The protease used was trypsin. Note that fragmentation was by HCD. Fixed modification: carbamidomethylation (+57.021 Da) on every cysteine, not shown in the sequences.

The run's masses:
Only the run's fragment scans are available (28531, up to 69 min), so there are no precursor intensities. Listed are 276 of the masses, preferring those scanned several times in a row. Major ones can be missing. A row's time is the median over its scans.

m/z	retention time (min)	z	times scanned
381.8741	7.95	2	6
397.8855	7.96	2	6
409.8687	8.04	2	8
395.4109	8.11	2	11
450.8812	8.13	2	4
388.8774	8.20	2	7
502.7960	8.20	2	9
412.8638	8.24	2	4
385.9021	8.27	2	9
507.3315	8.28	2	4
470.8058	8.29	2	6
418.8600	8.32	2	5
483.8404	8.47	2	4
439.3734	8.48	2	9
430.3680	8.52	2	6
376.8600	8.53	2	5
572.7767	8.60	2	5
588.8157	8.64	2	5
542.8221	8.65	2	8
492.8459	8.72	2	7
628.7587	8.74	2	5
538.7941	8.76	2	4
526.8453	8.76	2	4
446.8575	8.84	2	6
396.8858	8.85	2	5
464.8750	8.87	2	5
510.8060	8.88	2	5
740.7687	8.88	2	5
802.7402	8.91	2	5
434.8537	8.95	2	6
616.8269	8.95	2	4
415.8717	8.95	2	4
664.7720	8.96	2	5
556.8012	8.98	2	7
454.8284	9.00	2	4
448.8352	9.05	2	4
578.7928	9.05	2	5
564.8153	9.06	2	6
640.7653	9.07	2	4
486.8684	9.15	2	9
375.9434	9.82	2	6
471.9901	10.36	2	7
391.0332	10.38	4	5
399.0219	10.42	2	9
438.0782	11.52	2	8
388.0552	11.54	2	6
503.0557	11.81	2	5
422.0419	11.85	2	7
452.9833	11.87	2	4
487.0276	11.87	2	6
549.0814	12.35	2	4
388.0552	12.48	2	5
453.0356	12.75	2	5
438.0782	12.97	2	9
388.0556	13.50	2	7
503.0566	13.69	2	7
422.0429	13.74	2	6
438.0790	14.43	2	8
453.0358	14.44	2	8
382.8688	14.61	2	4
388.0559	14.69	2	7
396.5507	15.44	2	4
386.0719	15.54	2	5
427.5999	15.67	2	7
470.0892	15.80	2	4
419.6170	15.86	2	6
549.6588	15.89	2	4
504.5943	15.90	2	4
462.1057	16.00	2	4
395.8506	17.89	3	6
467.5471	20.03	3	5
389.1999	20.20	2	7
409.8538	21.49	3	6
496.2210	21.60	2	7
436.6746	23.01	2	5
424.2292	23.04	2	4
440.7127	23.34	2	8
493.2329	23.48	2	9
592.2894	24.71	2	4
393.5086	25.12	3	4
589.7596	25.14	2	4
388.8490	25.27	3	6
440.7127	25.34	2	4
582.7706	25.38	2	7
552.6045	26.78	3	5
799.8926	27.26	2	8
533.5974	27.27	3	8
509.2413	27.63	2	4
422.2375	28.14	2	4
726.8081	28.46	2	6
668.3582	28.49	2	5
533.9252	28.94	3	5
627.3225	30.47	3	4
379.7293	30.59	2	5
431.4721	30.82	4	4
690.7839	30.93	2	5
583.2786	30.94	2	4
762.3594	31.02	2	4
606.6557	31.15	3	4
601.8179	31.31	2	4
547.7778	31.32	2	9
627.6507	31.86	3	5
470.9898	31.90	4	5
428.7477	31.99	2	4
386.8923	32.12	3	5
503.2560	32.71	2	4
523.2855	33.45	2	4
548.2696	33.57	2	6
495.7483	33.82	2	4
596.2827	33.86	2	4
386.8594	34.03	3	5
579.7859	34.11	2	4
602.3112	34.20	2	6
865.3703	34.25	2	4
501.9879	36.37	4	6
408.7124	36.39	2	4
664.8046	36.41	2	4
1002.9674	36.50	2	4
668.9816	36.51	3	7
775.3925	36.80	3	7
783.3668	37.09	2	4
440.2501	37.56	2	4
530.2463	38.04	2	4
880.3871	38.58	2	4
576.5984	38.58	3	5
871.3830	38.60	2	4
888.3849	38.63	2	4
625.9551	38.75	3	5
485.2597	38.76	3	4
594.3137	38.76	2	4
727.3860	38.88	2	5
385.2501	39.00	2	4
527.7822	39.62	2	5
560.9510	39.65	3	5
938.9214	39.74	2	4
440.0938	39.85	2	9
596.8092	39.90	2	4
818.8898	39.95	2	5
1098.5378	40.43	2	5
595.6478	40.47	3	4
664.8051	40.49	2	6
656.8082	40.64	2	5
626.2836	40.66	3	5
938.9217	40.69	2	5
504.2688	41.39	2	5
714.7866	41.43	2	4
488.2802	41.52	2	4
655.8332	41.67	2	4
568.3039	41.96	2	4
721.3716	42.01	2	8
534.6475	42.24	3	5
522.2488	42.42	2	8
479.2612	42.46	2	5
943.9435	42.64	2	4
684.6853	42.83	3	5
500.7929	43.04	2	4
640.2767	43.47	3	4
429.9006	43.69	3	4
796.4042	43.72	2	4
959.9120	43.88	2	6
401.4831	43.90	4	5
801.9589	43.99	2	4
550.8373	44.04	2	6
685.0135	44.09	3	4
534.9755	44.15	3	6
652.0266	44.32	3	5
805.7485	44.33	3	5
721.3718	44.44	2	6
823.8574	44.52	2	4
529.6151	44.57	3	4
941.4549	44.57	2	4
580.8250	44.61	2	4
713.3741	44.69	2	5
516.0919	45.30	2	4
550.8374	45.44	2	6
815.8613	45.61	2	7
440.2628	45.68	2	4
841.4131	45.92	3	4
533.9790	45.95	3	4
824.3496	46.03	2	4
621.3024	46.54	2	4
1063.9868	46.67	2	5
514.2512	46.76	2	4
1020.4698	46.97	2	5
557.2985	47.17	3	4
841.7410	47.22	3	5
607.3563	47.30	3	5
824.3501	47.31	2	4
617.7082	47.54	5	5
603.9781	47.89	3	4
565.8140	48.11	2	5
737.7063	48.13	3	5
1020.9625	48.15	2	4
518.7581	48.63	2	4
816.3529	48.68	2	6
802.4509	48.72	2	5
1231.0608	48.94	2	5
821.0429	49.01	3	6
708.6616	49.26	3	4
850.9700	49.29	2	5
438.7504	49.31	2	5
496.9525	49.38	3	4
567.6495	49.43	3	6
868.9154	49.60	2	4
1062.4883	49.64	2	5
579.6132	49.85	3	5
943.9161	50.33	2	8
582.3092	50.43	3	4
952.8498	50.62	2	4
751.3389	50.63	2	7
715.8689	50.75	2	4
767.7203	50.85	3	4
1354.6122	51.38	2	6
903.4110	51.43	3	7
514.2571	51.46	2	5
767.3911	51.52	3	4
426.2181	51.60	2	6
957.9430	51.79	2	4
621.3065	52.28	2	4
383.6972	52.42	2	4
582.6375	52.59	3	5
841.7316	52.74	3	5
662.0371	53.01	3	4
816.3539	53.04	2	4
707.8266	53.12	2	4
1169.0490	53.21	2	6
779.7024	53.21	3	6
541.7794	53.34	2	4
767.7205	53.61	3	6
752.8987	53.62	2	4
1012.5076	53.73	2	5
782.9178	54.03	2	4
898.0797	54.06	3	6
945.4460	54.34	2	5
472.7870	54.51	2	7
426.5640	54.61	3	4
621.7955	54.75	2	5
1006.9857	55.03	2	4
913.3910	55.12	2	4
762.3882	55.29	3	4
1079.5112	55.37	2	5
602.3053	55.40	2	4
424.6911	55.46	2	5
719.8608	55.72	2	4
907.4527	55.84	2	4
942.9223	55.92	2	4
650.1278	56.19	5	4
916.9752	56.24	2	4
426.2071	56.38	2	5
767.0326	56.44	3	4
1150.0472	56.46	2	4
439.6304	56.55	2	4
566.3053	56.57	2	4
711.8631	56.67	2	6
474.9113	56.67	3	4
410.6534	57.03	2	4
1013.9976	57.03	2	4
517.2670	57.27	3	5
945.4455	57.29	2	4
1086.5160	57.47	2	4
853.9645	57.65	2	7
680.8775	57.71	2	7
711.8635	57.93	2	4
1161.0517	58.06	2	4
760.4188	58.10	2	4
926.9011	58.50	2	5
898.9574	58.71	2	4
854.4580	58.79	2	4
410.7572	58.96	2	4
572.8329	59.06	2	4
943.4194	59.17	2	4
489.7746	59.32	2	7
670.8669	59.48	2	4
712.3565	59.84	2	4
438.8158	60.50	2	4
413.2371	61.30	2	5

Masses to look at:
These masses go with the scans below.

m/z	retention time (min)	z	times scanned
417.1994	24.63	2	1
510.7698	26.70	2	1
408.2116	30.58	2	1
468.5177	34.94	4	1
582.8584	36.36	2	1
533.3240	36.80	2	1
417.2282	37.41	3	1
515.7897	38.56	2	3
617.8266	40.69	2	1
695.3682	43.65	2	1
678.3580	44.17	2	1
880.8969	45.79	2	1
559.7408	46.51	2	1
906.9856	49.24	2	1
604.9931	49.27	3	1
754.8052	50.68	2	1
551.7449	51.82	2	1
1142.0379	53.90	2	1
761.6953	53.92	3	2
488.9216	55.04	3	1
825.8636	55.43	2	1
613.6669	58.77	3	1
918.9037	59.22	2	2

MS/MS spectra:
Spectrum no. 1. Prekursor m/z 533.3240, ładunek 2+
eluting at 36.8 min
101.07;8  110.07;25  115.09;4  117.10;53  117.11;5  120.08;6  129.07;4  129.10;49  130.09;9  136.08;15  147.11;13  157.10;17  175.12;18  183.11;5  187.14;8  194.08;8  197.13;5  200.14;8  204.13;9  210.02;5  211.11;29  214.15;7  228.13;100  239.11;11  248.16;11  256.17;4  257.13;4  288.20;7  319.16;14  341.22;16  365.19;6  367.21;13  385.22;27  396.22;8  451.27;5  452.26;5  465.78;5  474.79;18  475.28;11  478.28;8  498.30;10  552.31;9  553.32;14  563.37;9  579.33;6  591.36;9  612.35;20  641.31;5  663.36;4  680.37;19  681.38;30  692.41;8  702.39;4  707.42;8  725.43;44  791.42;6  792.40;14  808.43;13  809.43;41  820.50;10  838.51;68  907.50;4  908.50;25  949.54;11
Assigned peaks:
* 147.11 = y1
* 248.16 = y2
* 385.22 = y3
* 498.30 = y4
* 612.35 = y5
* 725.43 = y6
* 838.51 = y7
* 228.13 = b2
* 341.22 = b3
* 129.10 = y1-H2O
* 130.09 = y1-NH3
* 367.21 = y3-H2O
* 707.42 = y6-H2O
* 820.50 = y7-H2O
* 949.54 = y8-NH3
* 474.79 = y8-H2O 2+
* 475.28 = y8-NH3 2+
* 211.11 = b2-NH3
* 451.27 = b8-H2O 2+
* 200.14 = a2
* 239.11 = internal HT
* 365.19 = internal NIH
* 478.28 = internal LNIH
* 101.07 = imm(Q)
* 110.07 = imm(H)
Assignment: VQILNIHTK (secure)
Probably co-isolated: GVVQQTYLR (2+, m/z 532.30): b2 157.10, y1 175.12, b3 256.17, y2 288.20, y4 552.31, y5 680.37, y6 808.43, y7 907.50

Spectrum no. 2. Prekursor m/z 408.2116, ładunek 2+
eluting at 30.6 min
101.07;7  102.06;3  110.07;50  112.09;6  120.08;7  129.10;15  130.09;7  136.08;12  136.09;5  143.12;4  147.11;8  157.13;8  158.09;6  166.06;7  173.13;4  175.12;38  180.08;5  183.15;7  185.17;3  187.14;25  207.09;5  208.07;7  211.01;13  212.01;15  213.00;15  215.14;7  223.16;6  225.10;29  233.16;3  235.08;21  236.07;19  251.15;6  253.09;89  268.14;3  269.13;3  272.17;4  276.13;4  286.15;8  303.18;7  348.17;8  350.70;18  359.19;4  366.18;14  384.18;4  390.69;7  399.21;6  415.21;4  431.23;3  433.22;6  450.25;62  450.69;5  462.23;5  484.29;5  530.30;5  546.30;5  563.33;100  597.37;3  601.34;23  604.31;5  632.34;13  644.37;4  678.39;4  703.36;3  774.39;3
Assigned peaks:
* 175.12 = y1
* 450.25 = y4
* 563.33 = y5
* 253.09 = b2
* 366.18 = b3
* 158.09 = y1-NH3
* 433.22 = y4-NH3
* 546.30 = y5-NH3
* 235.08 = b2-H2O
* 348.17 = b3-H2O
* 225.10 = a2
* 399.21 = prec-H2O 2+
* 276.13 = internal AGF
* 110.07 = imm(H)
* 112.09 = imm(R-NH3)
* 120.08 = imm(F)
Assignment: HDLAGFR (uncertain); alternatively DHLAGFR (outside chance)

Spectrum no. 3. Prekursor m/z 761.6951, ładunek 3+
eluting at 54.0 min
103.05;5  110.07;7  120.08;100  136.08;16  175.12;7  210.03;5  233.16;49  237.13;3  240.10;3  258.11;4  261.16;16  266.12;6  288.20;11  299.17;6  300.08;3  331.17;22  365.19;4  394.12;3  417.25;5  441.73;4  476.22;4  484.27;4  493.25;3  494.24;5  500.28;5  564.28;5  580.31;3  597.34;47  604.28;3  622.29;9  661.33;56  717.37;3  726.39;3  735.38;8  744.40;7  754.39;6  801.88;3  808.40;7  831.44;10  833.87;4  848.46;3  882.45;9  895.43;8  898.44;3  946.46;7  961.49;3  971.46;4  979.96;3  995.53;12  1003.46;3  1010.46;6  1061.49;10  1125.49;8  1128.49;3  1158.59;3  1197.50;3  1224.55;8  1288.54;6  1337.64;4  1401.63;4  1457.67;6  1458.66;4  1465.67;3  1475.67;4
Assigned peaks:
* 175.12 = y1
* 288.20 = y2
* 417.25 = y3
* 564.28 = y4
* 661.33 = y5
* 331.17 = y5 2+
* 808.40 = y6
* 895.43 = y7
* 1010.46 = y8
* 1125.49 = y9
* 1288.54 = y10
* 1401.63 = y11
* 833.87 = y13 2+
* 261.16 = b2
* 754.39 = b6
* 882.45 = b7
* 441.73 = b7 2+
* 995.53 = b8
* 1158.59 = b9
* 1475.67 = b12
* 500.28 = y4-CH4SO
* 597.34 = y5-CH4SO
* 299.17 = y5-CH4SO 2+
* 744.40 = y6-CH4SO
* 831.44 = y7-CH4SO
* 946.46 = y8-CH4SO
* 1061.49 = y9-CH4SO
* 1224.55 = y10-CH4SO
* 1337.64 = y11-CH4SO
* 801.88 = y13-CH4SO 2+
* 1003.46 = y16-NH3 2+
* 1457.67 = b12-H2O
* 1458.66 = b12-NH3
* 233.16 = a2
* 726.39 = a6
* 237.13 = internal VH
* 240.10 = internal EQ-H2O
* 258.11 = internal EQ
* 266.12 = internal HQ
* 365.19 = internal QVH
* 394.12 = internal YDD
* 493.25 = internal QVHQ
* 494.24 = internal EQVH
* 110.07 = imm(H)
* 120.08 = imm(F)
* 136.08 = imm(Y)
Assignment: FLEQVHQLYDDSFPM(ox)EIR (secure)

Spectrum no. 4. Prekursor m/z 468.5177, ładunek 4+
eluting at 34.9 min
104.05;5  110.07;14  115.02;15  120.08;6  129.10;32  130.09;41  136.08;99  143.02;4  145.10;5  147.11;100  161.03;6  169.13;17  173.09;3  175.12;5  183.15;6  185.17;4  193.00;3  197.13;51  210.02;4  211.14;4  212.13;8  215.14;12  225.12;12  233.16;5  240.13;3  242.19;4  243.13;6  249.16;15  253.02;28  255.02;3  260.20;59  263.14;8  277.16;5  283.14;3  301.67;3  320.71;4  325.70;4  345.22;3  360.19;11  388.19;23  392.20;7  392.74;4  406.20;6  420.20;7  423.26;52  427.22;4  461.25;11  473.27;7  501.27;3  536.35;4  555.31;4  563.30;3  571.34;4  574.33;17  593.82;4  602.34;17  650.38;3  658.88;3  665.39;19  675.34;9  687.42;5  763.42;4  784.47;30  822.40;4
Assigned peaks:
* 175.12 = y1
* 461.25 = y4
* 574.33 = y5
* 687.42 = y6
* 784.47 = y7
* 392.74 = y7 2+
* 602.34 = y11 2+
* 658.88 = y12 2+
* 197.13 = b2
* 427.22 = b4
* 555.31 = b5
* 593.82 = y11-NH3 2+
* 325.70 = b6-H2O 2+
* 169.13 = a2
* 283.14 = internal PAN
* 420.20 = internal PANH
* 110.07 = imm(H)
Assignment: PVTEKLPANHPLLTGQR (secure)

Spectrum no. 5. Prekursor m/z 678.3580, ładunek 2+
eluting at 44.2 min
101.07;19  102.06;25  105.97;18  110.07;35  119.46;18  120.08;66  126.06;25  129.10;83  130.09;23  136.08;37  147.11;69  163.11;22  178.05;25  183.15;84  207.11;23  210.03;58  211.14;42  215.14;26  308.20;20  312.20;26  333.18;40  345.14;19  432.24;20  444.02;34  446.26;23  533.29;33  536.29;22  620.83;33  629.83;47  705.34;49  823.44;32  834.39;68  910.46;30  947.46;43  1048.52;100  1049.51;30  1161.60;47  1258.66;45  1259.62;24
Assigned peaks:
* 147.11 = y1
* 333.18 = y3
* 446.26 = y4
* 533.29 = y5
* 705.34 = y7
* 834.39 = y8
* 947.46 = y9
* 1048.52 = y10
* 1161.60 = y11
* 1258.66 = y12
* 629.83 = y12 2+
* 308.20 = b3
* 910.46 = b9
* 129.10 = y1-H2O
* 130.09 = y1-NH3
* 620.83 = y12-H2O 2+
* 183.15 = internal PL-CO
* 211.14 = internal PL
* 215.14 = internal LT
* 102.06 = imm(E)
Assignment: PPLTLEGDSLGEK (secure)

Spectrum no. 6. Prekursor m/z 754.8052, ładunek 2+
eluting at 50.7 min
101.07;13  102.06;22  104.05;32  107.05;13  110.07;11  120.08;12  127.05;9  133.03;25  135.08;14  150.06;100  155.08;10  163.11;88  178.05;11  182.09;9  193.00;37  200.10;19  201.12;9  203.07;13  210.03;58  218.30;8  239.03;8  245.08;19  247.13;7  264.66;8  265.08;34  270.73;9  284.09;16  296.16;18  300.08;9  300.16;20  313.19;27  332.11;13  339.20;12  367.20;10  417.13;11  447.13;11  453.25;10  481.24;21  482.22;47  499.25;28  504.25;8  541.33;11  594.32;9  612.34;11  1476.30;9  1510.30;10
Assigned peaks:
* 150.06 = y1
* 265.08 = y2
* 200.10 = b2
* 313.19 = b3
* 499.25 = b5
* 612.34 = b6
* 182.09 = b2-H2O
* 296.16 = b3-NH3
* 367.20 = b4-NH3
* 481.24 = b5-H2O
* 482.22 = b5-NH3
* 594.32 = b6-H2O
* 101.07 = a1
* 203.07 = internal DS
* 245.08 = internal ED
* 300.16 = internal LAD
* 332.11 = internal EDS
* 417.13 = internal DEGD
* 102.06 = imm(E)
* 104.05 = imm(M)
Assignment: QALADIEDSDEGDM (probable)

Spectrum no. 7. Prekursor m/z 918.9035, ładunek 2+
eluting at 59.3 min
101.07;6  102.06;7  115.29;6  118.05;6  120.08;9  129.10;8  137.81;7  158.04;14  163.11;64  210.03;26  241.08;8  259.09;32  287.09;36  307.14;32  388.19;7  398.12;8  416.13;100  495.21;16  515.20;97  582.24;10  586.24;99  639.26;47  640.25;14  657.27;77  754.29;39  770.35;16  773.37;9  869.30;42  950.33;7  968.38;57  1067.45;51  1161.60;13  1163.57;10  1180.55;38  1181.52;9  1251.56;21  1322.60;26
Assigned peaks: none made
Assignment: no peptide assigned

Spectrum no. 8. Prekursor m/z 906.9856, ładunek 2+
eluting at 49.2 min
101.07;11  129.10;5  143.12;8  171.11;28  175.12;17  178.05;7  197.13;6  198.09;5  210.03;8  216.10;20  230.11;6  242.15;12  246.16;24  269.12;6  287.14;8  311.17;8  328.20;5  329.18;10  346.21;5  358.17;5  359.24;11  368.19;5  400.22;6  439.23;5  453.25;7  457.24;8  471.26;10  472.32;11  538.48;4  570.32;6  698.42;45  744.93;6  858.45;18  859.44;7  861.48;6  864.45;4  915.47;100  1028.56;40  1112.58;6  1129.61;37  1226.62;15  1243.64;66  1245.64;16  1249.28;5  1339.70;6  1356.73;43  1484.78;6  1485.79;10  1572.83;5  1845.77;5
Assigned peaks:
* 175.12 = y1
* 246.16 = y2
* 359.24 = y3
* 472.32 = y4
* 698.42 = y6
* 858.45 = y7
* 915.47 = y8
* 1028.56 = y9
* 1129.61 = y10
* 1243.64 = y11
* 1356.73 = y12
* 1484.78 = y13
* 171.11 = b2
* 242.15 = b3
* 329.18 = b4
* 457.24 = b5
* 570.32 = b6
* 1112.58 = y10-NH3
* 1226.62 = y11-NH3
* 1339.70 = y12-NH3
* 311.17 = b4-H2O
* 439.23 = b5-H2O
* 143.12 = a2
* 198.09 = internal SQ-H2O
* 216.10 = internal SQ
* 230.11 = internal AAS
* 269.12 = internal ASQ-H2O
* 287.14 = internal ASQ
* 358.17 = internal AASQ
* 400.22 = internal ASQL
* 101.07 = imm(Q)
* 1485.79 = y13 13C
Assignment: VAASQLNTLGCPELIAR (secure)

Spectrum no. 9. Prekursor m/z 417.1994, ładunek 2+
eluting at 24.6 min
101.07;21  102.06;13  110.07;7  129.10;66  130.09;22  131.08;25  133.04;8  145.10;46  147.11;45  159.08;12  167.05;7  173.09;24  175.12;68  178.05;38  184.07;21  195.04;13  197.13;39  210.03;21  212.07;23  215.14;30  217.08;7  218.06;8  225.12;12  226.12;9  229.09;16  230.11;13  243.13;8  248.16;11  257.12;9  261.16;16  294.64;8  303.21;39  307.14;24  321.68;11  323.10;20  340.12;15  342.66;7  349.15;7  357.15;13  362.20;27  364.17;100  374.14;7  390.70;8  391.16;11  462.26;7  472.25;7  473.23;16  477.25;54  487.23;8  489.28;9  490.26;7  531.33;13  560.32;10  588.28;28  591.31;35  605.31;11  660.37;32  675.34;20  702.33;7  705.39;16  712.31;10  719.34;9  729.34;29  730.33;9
Assigned peaks:
* 147.11 = y1
* 307.14 = y2
* 364.17 = y3
* 477.25 = y4
* 605.31 = y5
* 719.34 = y6
* 229.09 = b2
* 357.15 = b3
* 129.10 = y1-H2O
* 130.09 = y1-NH3
* 588.28 = y5-NH3
* 294.64 = y5-NH3 2+
* 702.33 = y6-NH3
* 212.07 = b2-NH3
* 340.12 = b3-NH3
* 101.07 = imm(Q)
* 133.04 = imm(C(cam))
Assignment: NNQIGCK (secure)

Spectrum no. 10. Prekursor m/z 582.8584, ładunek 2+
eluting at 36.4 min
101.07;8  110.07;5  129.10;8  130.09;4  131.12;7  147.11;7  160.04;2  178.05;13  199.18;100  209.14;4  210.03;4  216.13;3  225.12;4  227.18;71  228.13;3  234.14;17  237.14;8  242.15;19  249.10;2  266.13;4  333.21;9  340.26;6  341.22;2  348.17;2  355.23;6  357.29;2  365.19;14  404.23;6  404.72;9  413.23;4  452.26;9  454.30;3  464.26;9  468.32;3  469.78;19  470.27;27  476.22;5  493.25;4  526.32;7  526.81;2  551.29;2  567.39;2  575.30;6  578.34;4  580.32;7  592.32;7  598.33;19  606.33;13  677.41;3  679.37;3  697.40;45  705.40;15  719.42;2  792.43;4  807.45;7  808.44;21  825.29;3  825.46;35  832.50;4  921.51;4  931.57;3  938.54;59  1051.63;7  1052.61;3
Assigned peaks:
* 147.11 = y1
* 234.14 = y2
* 333.21 = y3
* 470.27 = y4
* 598.33 = y5
* 697.40 = y6
* 825.46 = y7
* 413.23 = y7 2+
* 938.54 = y8
* 469.78 = y8 2+
* 1051.63 = y9
* 526.32 = y9 2+
* 227.18 = b2
* 340.26 = b3
* 468.32 = b4
* 567.39 = b5
* 832.50 = b7
* 931.57 = b8
* 129.10 = y1-H2O
* 130.09 = y1-NH3
* 216.13 = y2-H2O
* 452.26 = y4-H2O
* 580.32 = y5-H2O
* 807.45 = y7-H2O
* 808.44 = y7-NH3
* 404.23 = y7-H2O 2+
* 404.72 = y7-NH3 2+
* 921.51 = y8-NH3
* 199.18 = a2
* 209.14 = internal HV-CO
* 228.13 = internal QV
* 237.14 = internal HV
* 242.15 = internal LQ
* 266.13 = internal QH
* 355.23 = internal LLQ
* 365.19 = internal VQH
* 454.30 = internal LLQV
* 464.26 = internal VQHV
* 493.25 = internal QVQH
* 101.07 = imm(Q)
* 110.07 = imm(H)
Assignment: LLLQVQHVSK (favoured); alternatively LILQVQHVSK (outside chance)

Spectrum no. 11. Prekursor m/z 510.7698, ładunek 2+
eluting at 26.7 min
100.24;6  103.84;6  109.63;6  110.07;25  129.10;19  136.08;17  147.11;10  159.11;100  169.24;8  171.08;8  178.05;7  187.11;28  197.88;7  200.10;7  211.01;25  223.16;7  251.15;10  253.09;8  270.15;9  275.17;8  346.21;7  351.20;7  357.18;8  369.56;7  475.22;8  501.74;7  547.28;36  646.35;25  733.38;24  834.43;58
Assigned peaks:
* 147.11 = y1
* 275.17 = y3
* 346.21 = y4
* 547.28 = y6
* 646.35 = y7
* 733.38 = y8
* 834.43 = y9
* 187.11 = b2
* 129.10 = y1-H2O
* 270.15 = b3-H2O
* 357.18 = b4-H2O
* 159.11 = a2
* 200.10 = internal AGA
Assignment: SVTSVSNAGAK (secure)

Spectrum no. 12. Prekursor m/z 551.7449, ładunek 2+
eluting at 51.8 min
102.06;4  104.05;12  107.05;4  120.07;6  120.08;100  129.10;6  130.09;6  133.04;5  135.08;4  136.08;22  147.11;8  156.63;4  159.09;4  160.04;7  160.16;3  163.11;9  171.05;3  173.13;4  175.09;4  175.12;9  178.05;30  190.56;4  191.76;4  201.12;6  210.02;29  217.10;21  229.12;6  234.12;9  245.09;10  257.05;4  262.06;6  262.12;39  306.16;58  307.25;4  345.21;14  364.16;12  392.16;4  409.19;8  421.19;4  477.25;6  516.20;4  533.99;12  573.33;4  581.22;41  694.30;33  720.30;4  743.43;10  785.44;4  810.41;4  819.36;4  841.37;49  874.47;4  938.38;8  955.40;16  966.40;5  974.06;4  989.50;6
Assigned peaks:
* 175.12 = y1
* 306.16 = y2
* 421.19 = y3
* 581.22 = y4
* 694.30 = y5
* 841.37 = y6
* 955.40 = y7
* 262.12 = b2
* 409.19 = b3
* 938.38 = y7-NH3
* 245.09 = b2-NH3
* 392.16 = b3-NH3
* 234.12 = a2
* 104.05 = imm(M)
* 120.08 = imm(F)
* 133.04 = imm(C(cam))
Assignment: FNFLCDMR (secure)

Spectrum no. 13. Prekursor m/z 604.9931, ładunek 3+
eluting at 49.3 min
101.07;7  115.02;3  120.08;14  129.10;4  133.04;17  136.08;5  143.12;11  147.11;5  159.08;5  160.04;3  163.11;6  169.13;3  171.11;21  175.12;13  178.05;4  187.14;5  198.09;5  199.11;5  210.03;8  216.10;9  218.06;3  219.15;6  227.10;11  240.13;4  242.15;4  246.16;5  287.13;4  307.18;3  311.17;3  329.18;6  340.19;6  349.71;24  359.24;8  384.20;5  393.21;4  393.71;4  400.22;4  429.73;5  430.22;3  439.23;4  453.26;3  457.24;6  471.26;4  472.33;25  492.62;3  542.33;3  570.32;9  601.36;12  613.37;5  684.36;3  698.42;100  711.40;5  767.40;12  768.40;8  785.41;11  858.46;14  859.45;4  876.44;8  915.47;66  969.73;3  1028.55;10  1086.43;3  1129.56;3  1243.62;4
The same neutral mass as scan 8, in a different charge state and at about the same time. The peaks in common include scan 8's y1, y2, y3, y4, y6, y7, y8 and y9.
Assigned peaks:
* 175.12 = y1
* 246.16 = y2
* 359.24 = y3
* 472.33 = y4
* 601.36 = y5
* 698.42 = y6
* 349.71 = y6 2+
* 858.46 = y7
* 429.73 = y7 2+
* 915.47 = y8
* 1028.55 = y9
* 171.11 = b2
* 242.15 = b3
* 329.18 = b4
* 457.24 = b5
* 570.32 = b6
* 684.36 = b7
* 785.41 = b8
* 311.17 = b4-H2O
* 439.23 = b5-H2O
* 767.40 = b8-H2O
* 768.40 = b8-NH3
* 143.12 = a2
* 542.33 = a6
* 159.08 = internal AS
* 198.09 = internal SQ-H2O
* 199.11 = internal PE-CO
* 216.10 = internal SQ
* 227.10 = internal PE
* 287.13 = internal ASQ
* 340.19 = internal PEL
* 400.22 = internal ASQL
* 101.07 = imm(Q)
* 133.04 = imm(C(cam))
Assignment: VAASQLNTLGCPELIAR (secure)

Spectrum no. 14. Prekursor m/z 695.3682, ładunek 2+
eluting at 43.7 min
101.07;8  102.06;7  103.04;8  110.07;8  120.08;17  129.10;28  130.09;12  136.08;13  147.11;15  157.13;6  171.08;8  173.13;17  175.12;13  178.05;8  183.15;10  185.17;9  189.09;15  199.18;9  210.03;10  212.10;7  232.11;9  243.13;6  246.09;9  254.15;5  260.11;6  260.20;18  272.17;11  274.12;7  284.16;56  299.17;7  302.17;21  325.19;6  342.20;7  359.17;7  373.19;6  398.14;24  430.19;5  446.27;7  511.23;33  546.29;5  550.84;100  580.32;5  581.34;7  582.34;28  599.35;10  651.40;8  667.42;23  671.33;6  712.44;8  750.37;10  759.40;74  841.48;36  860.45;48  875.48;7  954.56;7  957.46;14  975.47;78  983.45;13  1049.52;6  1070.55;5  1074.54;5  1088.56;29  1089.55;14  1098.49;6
Assigned peaks:
* 175.12 = y1
* 446.27 = y4
* 759.40 = y7
* 860.45 = y8
* 975.47 = y9
* 1088.56 = y10
* 189.09 = b2
* 302.17 = b3
* 957.46 = y9-H2O
* 1070.55 = y10-H2O
* 171.08 = b2-H2O
* 284.16 = b3-H2O
* 342.20 = internal LLD
* 102.06 = imm(E)
Assignment: STLLDTPSESAIR (probable)

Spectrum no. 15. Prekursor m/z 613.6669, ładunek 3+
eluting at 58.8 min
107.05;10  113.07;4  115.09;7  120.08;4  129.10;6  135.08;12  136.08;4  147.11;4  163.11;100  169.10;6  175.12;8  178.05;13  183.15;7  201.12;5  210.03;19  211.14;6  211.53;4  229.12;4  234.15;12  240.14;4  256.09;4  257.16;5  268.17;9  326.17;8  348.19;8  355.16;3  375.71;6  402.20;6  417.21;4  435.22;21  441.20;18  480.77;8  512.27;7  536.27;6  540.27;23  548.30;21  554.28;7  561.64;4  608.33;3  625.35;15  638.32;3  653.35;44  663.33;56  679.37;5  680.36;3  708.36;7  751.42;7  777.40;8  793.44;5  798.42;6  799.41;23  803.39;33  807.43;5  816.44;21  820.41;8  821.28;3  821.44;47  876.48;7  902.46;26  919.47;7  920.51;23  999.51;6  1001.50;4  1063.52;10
Assigned peaks:
* 147.11 = y1
* 234.15 = y2
* 820.41 = y7
* 919.47 = y8
* 211.14 = b2
* 554.28 = b5
* 653.35 = b6
* 821.44 = b8
* 920.51 = b9
* 129.10 = y1-H2O
* 803.39 = y7-NH3
* 402.20 = y7-NH3 2+
* 902.46 = y8-NH3
* 536.27 = b5-H2O
* 183.15 = a2
* 625.35 = a6
* 793.44 = a8
* 268.17 = internal VPA
* 326.17 = internal PLD
* 441.20 = internal PLDD
* 540.27 = internal PLDDV
Assignment: LPLDDVPAVVRDLSN(deam)SK (probable)

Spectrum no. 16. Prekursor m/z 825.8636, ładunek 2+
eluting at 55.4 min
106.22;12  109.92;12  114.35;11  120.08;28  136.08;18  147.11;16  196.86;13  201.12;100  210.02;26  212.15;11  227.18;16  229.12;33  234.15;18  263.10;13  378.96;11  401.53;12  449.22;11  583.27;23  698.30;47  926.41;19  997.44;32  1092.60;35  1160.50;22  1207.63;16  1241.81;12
Assigned peaks:
* 147.11 = y1
* 234.15 = y2
* 583.27 = y5
* 698.30 = y6
* 926.41 = y8
* 997.44 = y9
* 1160.50 = y10
* 229.12 = b2
* 201.12 = a2
* 263.10 = internal FD
* 120.08 = imm(F)
* 136.08 = imm(Y)
Assignment: DIFDYAVEN(deam)GYESK (secure)

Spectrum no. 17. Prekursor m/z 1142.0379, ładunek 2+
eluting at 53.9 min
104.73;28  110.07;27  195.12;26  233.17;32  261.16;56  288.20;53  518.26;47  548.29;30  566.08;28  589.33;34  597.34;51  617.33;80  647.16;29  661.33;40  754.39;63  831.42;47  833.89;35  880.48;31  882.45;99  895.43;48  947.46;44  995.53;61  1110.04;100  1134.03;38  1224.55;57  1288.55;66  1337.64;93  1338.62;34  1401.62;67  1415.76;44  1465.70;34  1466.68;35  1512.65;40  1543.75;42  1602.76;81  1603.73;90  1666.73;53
The same neutral mass as scan 3, at another charge and at about the same time. Shared peaks include scan 3's b7, b8, y2, y5, y7, y10, y11 and y13 2+.
Assigned peaks:
* 288.20 = y2
* 661.33 = y5
* 895.43 = y7
* 1288.55 = y10
* 1401.62 = y11
* 1666.73 = y13
* 833.89 = y13 2+
* 947.46 = y15 2+
* 261.16 = b2
* 518.26 = b4
* 617.33 = b5
* 754.39 = b6
* 882.45 = b7
* 995.53 = b8
* 597.34 = y5-CH4SO
* 1224.55 = y10-CH4SO
* 1337.64 = y11-CH4SO
* 1465.70 = y12-CH4SO
* 1512.65 = y12-NH3
* 1602.76 = y13-CH4SO
* 233.17 = a2
* 589.33 = a5
* 1110.04 = prec-CH4SO 2+
* 110.07 = imm(H)
Assignment: FLEQVHQLYDDSFPM(ox)EIR (secure)

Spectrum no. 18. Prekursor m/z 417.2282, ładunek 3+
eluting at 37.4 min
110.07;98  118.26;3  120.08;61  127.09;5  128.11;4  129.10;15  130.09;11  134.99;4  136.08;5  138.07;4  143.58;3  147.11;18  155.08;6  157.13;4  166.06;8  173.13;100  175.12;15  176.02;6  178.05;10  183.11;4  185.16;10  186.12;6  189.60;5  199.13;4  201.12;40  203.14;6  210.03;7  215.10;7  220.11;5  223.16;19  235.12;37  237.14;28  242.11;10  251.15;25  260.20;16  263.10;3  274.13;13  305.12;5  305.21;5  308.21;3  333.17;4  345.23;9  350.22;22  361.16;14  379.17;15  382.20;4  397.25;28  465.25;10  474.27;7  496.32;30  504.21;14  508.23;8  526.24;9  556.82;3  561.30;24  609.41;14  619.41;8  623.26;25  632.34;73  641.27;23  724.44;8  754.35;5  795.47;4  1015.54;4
Assigned peaks:
* 147.11 = y1
* 260.20 = y2
* 397.25 = y3
* 199.13 = y3 2+
* 496.32 = y4
* 609.41 = y5
* 305.21 = y5 2+
* 724.44 = y6
* 235.12 = b2
* 379.17 = b4
* 526.24 = b5
* 641.27 = b6
* 754.35 = b7
* 129.10 = y1-H2O
* 130.09 = y1-NH3
* 274.13 = b3-H2O
* 361.16 = b4-H2O
* 508.23 = b5-H2O
* 623.26 = b6-H2O
* 127.09 = internal PG-CO
* 155.08 = internal PG
* 223.16 = internal HI-CO
* 237.14 = internal VH
* 242.11 = internal PGS
* 251.15 = internal HI
* 263.10 = internal FD
* 350.22 = internal IVH
* 465.25 = internal DIVH
* 504.21 = internal PGSFD
* 110.07 = imm(H)
* 120.08 = imm(F)
Assignment: HPGSFDIVHIK (secure)

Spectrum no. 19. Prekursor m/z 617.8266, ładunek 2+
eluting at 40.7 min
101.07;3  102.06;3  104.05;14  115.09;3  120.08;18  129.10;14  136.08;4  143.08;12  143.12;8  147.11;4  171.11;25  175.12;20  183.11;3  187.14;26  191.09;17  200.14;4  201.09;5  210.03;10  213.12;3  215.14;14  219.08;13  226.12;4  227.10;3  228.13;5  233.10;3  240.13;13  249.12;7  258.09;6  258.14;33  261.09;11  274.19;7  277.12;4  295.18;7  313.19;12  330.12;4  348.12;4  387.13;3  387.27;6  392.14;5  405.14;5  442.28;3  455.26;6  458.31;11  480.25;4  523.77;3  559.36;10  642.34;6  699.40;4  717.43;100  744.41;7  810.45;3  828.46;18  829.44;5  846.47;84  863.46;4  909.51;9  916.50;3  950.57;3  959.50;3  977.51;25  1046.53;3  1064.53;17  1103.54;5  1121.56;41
Assigned peaks:
* 175.12 = y1
* 274.19 = y2
* 387.27 = y3
* 458.31 = y4
* 559.36 = y5
* 717.43 = y7
* 846.47 = y8
* 977.51 = y9
* 1064.53 = y10
* 1121.56 = y11
* 171.11 = b2
* 258.14 = b3
* 828.46 = y8-H2O
* 829.44 = y8-NH3
* 959.50 = y9-H2O
* 480.25 = y9-H2O 2+
* 1046.53 = y10-H2O
* 523.77 = y10-H2O 2+
* 1103.54 = y11-H2O
* 240.13 = b3-H2O
* 143.12 = a2
* 191.09 = internal SM-CO
* 219.08 = internal SM
* 233.10 = internal ME-CO
* 261.09 = internal ME
* 348.12 = internal SME
* 405.14 = internal GSME
* 102.06 = imm(E)
* 104.05 = imm(M)
Assignment: LGSMETGTALVR (secure)

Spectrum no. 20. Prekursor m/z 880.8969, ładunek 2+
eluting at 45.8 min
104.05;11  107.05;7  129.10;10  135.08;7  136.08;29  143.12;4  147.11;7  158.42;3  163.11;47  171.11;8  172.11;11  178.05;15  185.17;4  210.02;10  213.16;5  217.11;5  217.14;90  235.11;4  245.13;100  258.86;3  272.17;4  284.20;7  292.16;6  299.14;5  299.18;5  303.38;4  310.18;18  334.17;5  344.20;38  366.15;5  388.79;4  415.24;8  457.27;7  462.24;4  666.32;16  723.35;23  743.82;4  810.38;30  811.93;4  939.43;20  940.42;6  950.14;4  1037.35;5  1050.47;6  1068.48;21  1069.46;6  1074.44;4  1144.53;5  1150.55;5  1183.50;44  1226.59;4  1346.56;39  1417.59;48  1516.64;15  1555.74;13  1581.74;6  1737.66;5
Assigned peaks:
* 147.11 = y1
* 310.18 = y2
* 666.32 = y5
* 723.35 = y6
* 810.38 = y7
* 939.43 = y8
* 1068.48 = y9
* 1183.50 = y10
* 129.10 = y1-H2O
* 292.16 = y2-H2O
* 1050.47 = y9-H2O
* 284.20 = internal LVA
* 104.05 = imm(M)
* 136.08 = imm(Y)
Assignment: M(ox)LVAFDEESGPCVYK (secure)

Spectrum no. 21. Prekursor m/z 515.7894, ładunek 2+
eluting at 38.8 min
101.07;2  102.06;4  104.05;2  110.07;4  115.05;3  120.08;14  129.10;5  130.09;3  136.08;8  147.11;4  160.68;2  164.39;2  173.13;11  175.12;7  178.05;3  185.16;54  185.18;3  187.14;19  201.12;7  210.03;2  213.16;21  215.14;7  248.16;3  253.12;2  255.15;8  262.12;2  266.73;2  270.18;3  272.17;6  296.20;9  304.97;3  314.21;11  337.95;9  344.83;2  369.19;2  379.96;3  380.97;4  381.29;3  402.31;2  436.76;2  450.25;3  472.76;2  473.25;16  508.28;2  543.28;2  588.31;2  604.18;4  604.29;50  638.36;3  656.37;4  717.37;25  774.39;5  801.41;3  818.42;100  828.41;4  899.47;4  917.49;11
Assigned peaks:
* 175.12 = y1
* 272.17 = y2
* 473.25 = y4
* 604.29 = y5
* 717.37 = y6
* 818.42 = y7
* 917.49 = y8
* 213.16 = b2
* 314.21 = b3
* 255.15 = y2-NH3
* 369.19 = y3-NH3
* 899.47 = y8-H2O
* 296.20 = b3-H2O
* 185.16 = a2
* 173.13 = internal VT-CO
* 187.14 = internal TI-CO
* 201.12 = internal VT
* 215.14 = internal TI
* 104.05 = imm(M)
Assignment: IVTIMSNPR (secure)

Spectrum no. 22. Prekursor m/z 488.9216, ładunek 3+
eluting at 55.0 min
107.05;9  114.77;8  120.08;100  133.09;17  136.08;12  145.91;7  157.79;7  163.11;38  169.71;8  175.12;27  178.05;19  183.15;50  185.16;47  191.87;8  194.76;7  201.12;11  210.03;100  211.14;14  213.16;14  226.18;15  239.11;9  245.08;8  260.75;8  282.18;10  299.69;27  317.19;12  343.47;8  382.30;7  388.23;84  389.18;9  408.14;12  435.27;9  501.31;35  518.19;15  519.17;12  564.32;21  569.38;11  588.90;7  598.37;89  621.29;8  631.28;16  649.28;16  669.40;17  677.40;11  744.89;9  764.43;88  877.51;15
Assigned peaks:
* 175.12 = y1
* 317.19 = y3
* 388.23 = y4
* 501.31 = y5
* 598.37 = y6
* 299.69 = y6 2+
* 669.40 = y7
* 649.28 = b5
* 518.19 = b4-H2O
* 519.17 = b4-NH3
* 631.28 = b5-H2O
* 621.29 = a5
* 183.15 = internal PI-CO
* 211.14 = internal PI
* 245.08 = internal ED
* 282.18 = internal API
* 408.14 = internal YED
* 120.08 = imm(F)
* 136.08 = imm(Y)
Assignment: QYEDLFAPIAAAR (secure)

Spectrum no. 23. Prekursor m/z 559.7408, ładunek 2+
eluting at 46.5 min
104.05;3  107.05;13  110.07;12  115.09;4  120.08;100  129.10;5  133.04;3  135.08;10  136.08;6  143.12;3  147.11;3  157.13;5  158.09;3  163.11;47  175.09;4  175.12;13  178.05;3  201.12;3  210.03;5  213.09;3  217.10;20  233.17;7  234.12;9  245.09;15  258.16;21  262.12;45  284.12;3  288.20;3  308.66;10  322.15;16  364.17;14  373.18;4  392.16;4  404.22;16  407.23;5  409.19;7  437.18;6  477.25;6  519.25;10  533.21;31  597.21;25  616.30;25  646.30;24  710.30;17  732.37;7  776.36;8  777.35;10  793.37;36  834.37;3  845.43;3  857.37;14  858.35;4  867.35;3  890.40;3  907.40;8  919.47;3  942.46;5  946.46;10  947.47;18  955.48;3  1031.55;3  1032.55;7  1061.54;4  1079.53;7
Relative to scan 12, the neutral mass is about 15.99 Da heavier. The peaks in common include that scan's b2, b3 and y1. Moved by the same mass: that scan's y2 to 322.15, y3 to 437.18, y4 to 597.21, y5 to 710.30, y6 to 857.37.
Assigned peaks:
* 175.12 = y1
* 322.15 = y2
* 437.18 = y3
* 597.21 = y4
* 710.30 = y5
* 857.37 = y6
* 262.12 = b2
* 409.19 = b3
* 158.09 = y1-NH3
* 258.16 = y2-CH4SO
* 373.18 = y3-CH4SO
* 533.21 = y4-CH4SO
* 646.30 = y5-CH4SO
* 793.37 = y6-CH4SO
* 907.40 = y7-CH4SO
* 245.09 = b2-NH3
* 392.16 = b3-NH3
* 234.12 = a2
* 104.05 = imm(M)
* 120.08 = imm(F)
* 133.04 = imm(C(cam))
Assignment: FNFLCDM(ox)R (secure)

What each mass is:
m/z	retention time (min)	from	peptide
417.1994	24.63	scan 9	NNQIGCK
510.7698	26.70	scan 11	SVTSVSNAGAK
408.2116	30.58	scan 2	HDLAGFR (only a guess)
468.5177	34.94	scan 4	PVTEKLPANHPLLTGQR
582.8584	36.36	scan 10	LLLQVQHVSK (I or L uncertain)
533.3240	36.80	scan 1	VQILNIHTK
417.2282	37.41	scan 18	HPGSFDIVHIK
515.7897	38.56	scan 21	IVTIMSNPR
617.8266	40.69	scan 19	LGSMETGTALVR
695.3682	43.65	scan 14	STLLDTPSESAIR
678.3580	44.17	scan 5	PPLTLEGDSLGEK
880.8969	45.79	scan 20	M(ox)LVAFDEESGPCVYK
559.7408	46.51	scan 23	FNFLCDM(ox)R
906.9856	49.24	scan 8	VAASQLNTLGCPELIAR
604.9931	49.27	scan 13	VAASQLNTLGCPELIAR
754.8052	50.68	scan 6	QALADIEDSDEGDM
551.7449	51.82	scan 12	FNFLCDMR
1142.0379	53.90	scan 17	FLEQVHQLYDDSFPM(ox)EIR
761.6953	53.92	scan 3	FLEQVHQLYDDSFPM(ox)EIR
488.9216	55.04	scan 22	QYEDLFAPIAAAR
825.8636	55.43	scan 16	DIFDYAVEN(deam)GYESK
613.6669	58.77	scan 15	LPLDDVPAVVRDLSN(deam)SK
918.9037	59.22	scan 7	unassigned